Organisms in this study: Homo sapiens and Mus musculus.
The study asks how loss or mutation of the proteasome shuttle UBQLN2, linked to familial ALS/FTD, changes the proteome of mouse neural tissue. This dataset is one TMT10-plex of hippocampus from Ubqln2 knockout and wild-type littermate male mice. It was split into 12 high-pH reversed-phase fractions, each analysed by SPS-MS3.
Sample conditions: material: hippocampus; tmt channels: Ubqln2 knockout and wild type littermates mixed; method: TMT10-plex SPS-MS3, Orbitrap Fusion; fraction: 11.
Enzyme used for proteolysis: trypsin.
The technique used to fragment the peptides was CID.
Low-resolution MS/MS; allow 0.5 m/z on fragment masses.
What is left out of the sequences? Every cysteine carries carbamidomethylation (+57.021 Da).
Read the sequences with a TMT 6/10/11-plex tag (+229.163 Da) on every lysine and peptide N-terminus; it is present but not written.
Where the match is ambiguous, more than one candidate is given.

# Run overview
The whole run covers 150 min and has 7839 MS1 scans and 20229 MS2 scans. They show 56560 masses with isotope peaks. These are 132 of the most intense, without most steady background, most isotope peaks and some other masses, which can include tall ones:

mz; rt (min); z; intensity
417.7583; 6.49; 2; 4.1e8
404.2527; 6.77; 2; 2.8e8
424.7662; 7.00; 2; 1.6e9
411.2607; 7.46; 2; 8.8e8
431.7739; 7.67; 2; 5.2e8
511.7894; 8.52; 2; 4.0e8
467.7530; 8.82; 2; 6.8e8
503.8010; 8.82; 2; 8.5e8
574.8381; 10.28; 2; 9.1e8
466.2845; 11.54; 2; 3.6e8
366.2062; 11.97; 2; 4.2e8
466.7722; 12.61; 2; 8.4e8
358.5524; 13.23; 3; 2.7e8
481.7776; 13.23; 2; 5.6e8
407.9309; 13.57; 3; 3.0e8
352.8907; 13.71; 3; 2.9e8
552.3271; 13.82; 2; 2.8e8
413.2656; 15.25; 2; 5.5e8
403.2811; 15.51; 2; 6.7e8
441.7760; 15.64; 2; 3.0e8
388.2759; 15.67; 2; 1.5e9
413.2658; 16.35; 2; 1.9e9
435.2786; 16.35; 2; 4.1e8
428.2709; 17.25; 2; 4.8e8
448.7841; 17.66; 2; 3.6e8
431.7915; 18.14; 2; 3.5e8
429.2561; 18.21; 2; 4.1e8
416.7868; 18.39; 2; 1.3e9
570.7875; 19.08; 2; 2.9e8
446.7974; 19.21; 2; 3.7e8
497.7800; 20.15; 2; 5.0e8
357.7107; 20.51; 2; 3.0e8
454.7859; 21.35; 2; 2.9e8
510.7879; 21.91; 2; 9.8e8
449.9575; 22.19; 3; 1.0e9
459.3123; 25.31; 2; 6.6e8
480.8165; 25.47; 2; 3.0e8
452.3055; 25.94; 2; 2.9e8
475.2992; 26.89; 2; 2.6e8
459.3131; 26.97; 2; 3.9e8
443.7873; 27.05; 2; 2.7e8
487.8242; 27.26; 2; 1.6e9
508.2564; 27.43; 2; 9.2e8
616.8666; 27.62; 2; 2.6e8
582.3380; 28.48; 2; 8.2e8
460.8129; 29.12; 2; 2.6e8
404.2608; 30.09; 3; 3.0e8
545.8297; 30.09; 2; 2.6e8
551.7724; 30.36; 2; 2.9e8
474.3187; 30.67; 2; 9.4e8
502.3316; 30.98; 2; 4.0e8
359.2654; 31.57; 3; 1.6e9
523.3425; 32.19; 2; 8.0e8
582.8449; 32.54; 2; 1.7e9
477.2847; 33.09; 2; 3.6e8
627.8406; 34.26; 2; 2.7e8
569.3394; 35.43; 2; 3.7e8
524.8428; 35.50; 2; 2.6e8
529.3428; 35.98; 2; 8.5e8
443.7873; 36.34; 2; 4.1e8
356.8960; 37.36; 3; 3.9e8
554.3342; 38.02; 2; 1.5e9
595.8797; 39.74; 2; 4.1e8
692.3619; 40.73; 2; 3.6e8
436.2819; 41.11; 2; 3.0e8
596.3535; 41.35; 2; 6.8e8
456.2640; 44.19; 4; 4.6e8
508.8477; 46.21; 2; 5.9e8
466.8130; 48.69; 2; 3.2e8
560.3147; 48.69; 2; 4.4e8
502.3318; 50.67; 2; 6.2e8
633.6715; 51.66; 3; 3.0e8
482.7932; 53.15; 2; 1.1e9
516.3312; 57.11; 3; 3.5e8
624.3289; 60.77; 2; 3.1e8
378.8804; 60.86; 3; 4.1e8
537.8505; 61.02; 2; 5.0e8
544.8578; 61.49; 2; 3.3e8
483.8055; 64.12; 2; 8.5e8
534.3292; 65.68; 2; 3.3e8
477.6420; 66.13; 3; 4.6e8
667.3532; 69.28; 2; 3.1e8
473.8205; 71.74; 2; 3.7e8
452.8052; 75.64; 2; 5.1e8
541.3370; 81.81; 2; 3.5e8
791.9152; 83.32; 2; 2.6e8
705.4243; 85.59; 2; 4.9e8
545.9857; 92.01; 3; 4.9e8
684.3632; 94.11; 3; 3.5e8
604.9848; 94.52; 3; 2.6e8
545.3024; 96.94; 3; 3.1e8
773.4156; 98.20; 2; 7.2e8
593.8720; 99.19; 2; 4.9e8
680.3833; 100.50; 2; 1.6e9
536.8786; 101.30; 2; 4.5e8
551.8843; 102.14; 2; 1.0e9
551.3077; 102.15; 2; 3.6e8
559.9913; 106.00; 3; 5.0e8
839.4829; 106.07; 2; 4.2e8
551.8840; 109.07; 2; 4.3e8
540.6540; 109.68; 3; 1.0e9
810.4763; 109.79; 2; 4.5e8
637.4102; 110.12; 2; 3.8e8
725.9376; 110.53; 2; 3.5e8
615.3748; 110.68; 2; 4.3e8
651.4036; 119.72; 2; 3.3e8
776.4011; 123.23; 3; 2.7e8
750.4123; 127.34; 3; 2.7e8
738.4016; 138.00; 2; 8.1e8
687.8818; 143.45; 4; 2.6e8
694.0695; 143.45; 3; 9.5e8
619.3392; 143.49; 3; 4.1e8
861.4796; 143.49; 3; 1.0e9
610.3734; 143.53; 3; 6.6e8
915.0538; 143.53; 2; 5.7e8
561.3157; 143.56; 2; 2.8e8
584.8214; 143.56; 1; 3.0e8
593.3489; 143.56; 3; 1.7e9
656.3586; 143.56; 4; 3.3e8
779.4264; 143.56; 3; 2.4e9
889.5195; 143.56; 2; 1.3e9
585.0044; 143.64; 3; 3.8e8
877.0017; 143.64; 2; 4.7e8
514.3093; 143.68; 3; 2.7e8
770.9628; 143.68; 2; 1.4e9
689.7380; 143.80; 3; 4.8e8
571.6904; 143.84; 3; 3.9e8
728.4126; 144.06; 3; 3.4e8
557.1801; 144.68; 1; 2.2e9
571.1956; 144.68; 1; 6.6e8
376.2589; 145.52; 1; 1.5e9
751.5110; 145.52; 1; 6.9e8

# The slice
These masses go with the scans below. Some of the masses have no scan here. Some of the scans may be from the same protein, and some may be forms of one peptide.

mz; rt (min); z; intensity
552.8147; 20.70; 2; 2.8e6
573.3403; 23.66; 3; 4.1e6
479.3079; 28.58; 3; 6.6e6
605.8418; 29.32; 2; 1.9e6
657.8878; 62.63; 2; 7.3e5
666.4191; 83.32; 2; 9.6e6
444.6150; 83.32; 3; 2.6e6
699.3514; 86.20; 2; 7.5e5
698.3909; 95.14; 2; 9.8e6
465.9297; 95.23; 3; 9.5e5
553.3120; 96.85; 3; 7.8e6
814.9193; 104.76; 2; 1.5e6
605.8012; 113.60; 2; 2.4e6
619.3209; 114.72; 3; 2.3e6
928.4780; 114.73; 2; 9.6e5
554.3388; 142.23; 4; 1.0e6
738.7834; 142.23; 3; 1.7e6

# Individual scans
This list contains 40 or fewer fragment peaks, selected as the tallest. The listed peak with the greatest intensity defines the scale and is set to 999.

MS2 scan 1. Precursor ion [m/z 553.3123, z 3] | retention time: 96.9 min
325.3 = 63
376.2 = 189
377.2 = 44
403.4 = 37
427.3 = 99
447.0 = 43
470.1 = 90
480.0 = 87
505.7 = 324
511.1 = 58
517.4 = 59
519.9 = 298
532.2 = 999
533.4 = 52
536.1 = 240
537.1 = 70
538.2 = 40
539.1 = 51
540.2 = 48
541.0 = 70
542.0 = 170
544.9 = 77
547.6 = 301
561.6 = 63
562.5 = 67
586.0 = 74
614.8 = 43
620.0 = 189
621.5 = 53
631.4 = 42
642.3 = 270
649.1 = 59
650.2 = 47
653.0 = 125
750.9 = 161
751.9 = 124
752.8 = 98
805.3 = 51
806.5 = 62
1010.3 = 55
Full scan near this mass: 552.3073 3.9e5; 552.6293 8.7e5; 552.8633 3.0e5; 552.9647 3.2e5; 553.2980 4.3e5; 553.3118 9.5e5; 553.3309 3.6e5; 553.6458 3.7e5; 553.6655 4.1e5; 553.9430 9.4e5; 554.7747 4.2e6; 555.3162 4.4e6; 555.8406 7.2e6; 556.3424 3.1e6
First choice: SSMNRSSFRK
Estimated probability: 98%
Protein: Dedicator of cytokinesis protein 6 (Dock6, Q8VDR9)
Peaks accounted for:
ion	m/z
y1	376.2
y2	532.2
y5++	427.3
y6++	505.7
y7++	562.5
b4	649.1
b5	805.3
b9++	642.3
prec-H2O+++	547.6
y1 iso1	377.2

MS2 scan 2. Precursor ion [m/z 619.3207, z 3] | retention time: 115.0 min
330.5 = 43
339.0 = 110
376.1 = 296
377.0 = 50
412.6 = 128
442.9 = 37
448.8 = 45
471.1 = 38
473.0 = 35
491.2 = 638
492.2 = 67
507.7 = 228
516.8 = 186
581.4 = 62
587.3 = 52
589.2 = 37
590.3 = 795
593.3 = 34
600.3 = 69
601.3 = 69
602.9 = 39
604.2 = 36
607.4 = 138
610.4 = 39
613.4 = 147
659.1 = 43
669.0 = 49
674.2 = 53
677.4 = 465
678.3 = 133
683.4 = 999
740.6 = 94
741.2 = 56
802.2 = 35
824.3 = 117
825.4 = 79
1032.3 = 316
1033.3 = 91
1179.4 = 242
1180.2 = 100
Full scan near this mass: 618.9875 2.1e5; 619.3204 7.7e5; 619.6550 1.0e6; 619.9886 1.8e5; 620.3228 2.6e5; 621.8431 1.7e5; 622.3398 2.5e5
First choice: AAVESDTEFWDK
Estimated probability: 99%
Protein: PEX5-related protein (Pex5l, Q8C437)
Peaks accounted for:
ion	m/z
y1	376.1
y2	491.2
y3	677.4
y3++	339.0
y4	824.3
y4++	412.6
b3	471.1
b4	600.3
b6	802.2
b8	1032.3
b8++	516.8
b9	1179.4
b9++	590.3
b10++	683.4
b11++	740.6
b8-H2O++	507.7
b9-H2O++	581.4
b10-H2O++	674.2
prec-H2O+++	613.4
y1 iso1	377.0
y2 iso1	492.2
y3 iso1	678.3
y4 iso1	825.4
b8 iso1	1033.3
b9 iso1	1180.2

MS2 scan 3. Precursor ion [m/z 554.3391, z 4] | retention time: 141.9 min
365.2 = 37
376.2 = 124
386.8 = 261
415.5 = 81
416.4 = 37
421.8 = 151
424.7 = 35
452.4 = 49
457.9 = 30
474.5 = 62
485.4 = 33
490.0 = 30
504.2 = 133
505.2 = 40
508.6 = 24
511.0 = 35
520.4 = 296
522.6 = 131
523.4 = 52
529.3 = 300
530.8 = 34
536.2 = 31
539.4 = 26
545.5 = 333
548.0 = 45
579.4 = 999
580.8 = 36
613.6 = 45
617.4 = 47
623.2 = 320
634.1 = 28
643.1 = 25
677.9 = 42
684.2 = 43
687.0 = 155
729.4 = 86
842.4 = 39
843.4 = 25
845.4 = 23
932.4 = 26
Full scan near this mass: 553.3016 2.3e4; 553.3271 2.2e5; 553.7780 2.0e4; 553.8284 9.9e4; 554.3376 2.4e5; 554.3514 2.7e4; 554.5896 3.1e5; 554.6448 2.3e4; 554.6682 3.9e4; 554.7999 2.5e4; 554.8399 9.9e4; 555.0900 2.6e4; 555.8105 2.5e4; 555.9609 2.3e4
First choice: DVVDALQSPLVDKK
Estimated probability: 99%
Protein: Acyl-coenzyme A thioesterase 1 (Acot1, O55137)
Peaks accounted for:
ion	m/z
y1	376.2
y6++	579.4
y7++	623.2
y8++	687.0
b5	729.4
b6	842.4
b6++	421.8
b8++	529.3
b8-H2O++	520.4
b6 iso1	843.4

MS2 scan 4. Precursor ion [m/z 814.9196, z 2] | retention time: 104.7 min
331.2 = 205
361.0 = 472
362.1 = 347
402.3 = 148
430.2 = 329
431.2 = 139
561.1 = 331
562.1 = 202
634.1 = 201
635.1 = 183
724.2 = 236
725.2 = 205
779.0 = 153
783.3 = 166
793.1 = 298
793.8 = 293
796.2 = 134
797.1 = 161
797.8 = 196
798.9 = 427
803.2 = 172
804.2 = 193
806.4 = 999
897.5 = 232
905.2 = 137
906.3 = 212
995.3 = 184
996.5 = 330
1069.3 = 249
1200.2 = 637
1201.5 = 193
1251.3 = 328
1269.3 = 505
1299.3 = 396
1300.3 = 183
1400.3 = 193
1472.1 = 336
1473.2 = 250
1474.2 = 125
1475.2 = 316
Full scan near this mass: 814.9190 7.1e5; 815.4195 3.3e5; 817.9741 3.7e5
First choice: TVMYTAVGSEWR
Estimated probability: 99%
Protein: Mitochondrial chaperone BCS1 (Bcs1l, Q9CZP5)
Peaks accounted for:
ion	m/z
y2	361.0
y5	634.1
y7	804.2
y8	905.2
b1	331.2
b2	430.2
b3	561.1
b4	724.2
b7	995.3
a2	402.3
a5	797.1

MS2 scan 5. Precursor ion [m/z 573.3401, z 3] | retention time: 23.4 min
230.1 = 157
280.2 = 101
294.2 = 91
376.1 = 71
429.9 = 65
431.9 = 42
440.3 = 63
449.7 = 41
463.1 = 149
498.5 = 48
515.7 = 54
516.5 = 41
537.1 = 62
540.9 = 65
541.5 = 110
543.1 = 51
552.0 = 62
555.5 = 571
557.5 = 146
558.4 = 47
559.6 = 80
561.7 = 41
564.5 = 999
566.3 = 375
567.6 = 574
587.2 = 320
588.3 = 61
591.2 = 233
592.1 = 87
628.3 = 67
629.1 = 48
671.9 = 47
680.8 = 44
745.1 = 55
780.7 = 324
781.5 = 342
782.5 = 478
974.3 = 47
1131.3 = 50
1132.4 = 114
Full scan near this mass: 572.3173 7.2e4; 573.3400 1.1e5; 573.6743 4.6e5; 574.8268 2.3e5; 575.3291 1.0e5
First choice: KPPGSSDQSK
Estimated probability: 98%
Protein: DnaJ homolog subfamily B member 14 (Dnajb14, Q149L6)
Peaks accounted for:
ion	m/z
y1	376.1
y2	463.1
y3	591.2
y9	1131.3
y9++	566.3
b1	587.2
b1++	294.2
b3	781.5
b7++	564.5
b8++	628.3
b9++	671.9
y9-H2O++ or y9-NH3++	557.5
b1 iso1	588.3
y3 iso1	592.1

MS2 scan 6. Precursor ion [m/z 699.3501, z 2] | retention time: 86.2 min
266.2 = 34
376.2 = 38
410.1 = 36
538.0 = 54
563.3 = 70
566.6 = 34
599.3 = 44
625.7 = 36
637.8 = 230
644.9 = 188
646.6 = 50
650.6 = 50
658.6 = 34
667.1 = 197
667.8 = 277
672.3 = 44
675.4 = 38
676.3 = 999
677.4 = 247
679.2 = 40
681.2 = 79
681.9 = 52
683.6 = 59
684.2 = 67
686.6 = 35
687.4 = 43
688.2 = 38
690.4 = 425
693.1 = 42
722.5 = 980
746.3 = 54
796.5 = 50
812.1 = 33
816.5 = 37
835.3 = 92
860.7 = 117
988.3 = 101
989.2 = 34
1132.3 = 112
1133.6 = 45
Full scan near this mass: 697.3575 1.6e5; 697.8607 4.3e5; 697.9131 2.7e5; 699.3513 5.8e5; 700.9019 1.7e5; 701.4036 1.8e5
First choice: YGLLPSQGSCS
Estimated probability: 99%
Protein: Threonylcarbamoyl-AMP synthase (Yrdc, Q3U5F4)
Peaks accounted for:
ion	m/z
y2	266.2
y4	410.1
y5	538.0
y7	722.5
y8	835.3
b3	563.3
b4	676.3
b6	860.7
b9	1132.3
b7 or y10-NH3	988.3
prec-H2O++	690.4
b4 iso1	677.4

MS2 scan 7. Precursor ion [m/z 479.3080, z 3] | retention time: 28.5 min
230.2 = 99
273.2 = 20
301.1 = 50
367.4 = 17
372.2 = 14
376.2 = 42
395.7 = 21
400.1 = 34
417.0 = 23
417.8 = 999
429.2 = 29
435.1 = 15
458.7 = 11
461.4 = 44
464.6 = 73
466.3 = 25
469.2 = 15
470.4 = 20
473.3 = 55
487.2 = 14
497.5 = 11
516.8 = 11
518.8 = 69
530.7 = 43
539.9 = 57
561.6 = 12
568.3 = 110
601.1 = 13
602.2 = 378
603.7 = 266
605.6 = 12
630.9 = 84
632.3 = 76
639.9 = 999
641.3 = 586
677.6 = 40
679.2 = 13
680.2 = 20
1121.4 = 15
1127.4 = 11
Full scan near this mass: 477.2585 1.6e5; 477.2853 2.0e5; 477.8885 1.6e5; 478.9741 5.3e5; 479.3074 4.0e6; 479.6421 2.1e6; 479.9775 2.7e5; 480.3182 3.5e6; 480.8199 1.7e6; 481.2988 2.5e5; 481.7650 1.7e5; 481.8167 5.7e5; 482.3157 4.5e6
First choice: AVSDTKK
Estimated probability: 99%
Protein: Syntaxin-1B (Stx1b, P61264) (or a close relative)
Peaks accounted for:
ion	m/z
y1	376.2
y3++	417.8
y5++	518.8
y6++	568.3
b1	301.1
b2	400.1
b4	602.2
b6++	530.7
y4-H2O++	466.3
a1	273.2
prec-H2O+++	473.3

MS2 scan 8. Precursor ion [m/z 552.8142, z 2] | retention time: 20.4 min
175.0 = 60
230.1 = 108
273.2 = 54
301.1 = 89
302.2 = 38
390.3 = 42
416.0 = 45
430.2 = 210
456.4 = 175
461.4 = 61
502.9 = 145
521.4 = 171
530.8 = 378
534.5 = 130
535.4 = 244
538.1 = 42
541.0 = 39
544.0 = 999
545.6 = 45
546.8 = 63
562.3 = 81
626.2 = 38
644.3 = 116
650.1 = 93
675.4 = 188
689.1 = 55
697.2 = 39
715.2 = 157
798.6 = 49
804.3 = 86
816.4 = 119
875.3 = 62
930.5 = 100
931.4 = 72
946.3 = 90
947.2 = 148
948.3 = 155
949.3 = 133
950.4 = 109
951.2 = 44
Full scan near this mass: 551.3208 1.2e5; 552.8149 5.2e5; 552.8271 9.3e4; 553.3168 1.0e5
First choice: AELTATNR
Estimated probability: 99%
Protein: Kazrin (Kazn, Q69ZS8)
Peaks accounted for:
ion	m/z
y1	175.0
y3	390.3
y5	562.3
y6	675.4
y7	804.3
b1	301.1
b2	430.2
b4	644.3
b6	816.4
b7	930.5
b4-H2O	626.2
b6-H2O	798.6
a1	273.2
prec-H2O++	544.0
b7 iso1	931.4

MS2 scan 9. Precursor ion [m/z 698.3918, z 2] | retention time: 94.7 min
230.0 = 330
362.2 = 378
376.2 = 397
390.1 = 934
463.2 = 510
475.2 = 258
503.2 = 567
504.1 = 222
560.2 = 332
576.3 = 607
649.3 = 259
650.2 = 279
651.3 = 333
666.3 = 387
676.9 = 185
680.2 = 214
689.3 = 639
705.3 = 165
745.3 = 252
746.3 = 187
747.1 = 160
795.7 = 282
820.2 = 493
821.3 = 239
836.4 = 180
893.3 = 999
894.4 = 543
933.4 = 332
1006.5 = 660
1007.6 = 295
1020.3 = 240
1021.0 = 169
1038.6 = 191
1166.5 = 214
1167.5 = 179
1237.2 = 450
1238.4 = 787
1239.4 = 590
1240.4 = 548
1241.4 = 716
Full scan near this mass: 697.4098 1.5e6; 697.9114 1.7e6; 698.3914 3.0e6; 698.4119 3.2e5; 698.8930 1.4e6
First choice: CIGMELSK
Estimated probability: 99%
Protein: Oxysterol-binding protein-related protein 1 (Osbpl1a, Q91XL9)
Peaks accounted for:
ion	m/z
y1	376.2
y2	463.2
y3	576.3
y4	705.3
y5	836.4
y6	893.3
y7	1006.5
b1	390.1
b2	503.2
b3	560.2
b5	820.2
b6	933.4
b7	1020.3
a2	475.2
prec-H2O++	689.3
b2 iso1	504.1
b5 iso1	821.3
y6 iso1	894.4
y7 iso1	1007.6

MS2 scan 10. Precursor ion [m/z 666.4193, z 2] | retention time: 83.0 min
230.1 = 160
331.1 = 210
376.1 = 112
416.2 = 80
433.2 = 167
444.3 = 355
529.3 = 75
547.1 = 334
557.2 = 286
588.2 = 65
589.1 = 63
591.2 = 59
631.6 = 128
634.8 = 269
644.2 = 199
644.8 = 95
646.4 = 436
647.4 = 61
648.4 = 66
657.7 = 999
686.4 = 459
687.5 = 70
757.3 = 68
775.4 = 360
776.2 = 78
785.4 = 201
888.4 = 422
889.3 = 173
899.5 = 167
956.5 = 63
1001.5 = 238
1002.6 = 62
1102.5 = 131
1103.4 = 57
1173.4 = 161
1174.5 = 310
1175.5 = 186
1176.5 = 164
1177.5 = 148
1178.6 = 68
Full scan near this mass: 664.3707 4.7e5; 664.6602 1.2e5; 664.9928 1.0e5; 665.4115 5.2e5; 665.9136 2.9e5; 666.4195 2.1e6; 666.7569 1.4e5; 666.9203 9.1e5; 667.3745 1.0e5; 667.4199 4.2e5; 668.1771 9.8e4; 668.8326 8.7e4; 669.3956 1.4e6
First choice: TIIEVNGK
Estimated probability: 99%
Protein: Septin-7 (Septin7, O55131)
Peaks accounted for:
ion	m/z
y1	376.1
y2	433.2
y3	547.1
y4	646.4
y5	775.4
y6	888.4
y7	1001.5
b1	331.1
b2	444.3
b3	557.2
b4	686.4
b5	785.4
b6	899.5
b7	956.5
prec-H2O++	657.7
y4 iso1	647.4
b4 iso1	687.5
y5 iso1	776.2
y6 iso1	889.3
y7 iso1	1002.6

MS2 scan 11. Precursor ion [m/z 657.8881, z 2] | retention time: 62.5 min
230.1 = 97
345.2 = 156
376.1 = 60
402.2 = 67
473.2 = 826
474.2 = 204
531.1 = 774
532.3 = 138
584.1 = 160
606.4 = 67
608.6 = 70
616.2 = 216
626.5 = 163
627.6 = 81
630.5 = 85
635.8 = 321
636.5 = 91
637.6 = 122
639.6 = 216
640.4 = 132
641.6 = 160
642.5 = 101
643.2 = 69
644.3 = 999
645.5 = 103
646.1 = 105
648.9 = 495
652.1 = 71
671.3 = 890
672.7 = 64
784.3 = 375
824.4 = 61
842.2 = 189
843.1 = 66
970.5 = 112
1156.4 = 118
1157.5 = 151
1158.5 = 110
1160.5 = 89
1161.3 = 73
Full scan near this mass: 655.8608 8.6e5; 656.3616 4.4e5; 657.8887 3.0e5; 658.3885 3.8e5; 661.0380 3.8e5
First choice: DGEIPTPK
Estimated probability: 99%
Protein: Inositol 1,4,5-trisphosphate-gated calcium channel ITPR2 (Itpr2, Q9Z329)
Peaks accounted for:
ion	m/z
y1	376.1
y2	473.2
y4	671.3
y5	784.3
y7	970.5
b1	345.2
b2	402.2
b3	531.1
b4	644.3
b6	842.2
b6-H2O	824.4
a4	616.2
prec-H2O++	648.9
y2 iso1	474.2
b3 iso1	532.3
b4 iso1	645.5
b6 iso1	843.1

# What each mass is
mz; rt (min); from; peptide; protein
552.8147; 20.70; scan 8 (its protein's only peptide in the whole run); AELTATNR; Kazn (rests on one peptide)
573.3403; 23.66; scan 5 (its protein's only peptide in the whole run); KPPGSSDQSK; Dnajb14 (rests on one peptide)
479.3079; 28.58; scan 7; AVSDTKK; Stx1b (or a close relative)
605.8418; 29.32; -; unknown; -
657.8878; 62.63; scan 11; DGEIPTPK; Itpr2
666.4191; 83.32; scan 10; TIIEVNGK; Septin7
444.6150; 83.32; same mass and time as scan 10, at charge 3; TIIEVNGK; Septin7
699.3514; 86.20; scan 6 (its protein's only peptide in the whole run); YGLLPSQGSCS; Yrdc (rests on one peptide)
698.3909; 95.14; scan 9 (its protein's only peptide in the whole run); CIGMELSK; Osbpl1a (rests on one peptide)
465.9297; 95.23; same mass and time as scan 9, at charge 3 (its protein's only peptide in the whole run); CIGMELSK; Osbpl1a (rests on one peptide)
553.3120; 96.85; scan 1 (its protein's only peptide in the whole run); SSMNRSSFRK; Dock6 (rests on one peptide)
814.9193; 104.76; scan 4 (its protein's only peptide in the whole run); TVMYTAVGSEWR; Bcs1l (rests on one peptide)
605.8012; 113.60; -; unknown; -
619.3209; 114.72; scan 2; AAVESDTEFWDK; Pex5l
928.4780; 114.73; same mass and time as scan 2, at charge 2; AAVESDTEFWDK; Pex5l
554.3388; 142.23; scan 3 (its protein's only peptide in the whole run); DVVDALQSPLVDKK; Acot1 (rests on one peptide)
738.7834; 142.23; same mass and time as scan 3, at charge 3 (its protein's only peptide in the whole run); DVVDALQSPLVDKK; Acot1 (rests on one peptide)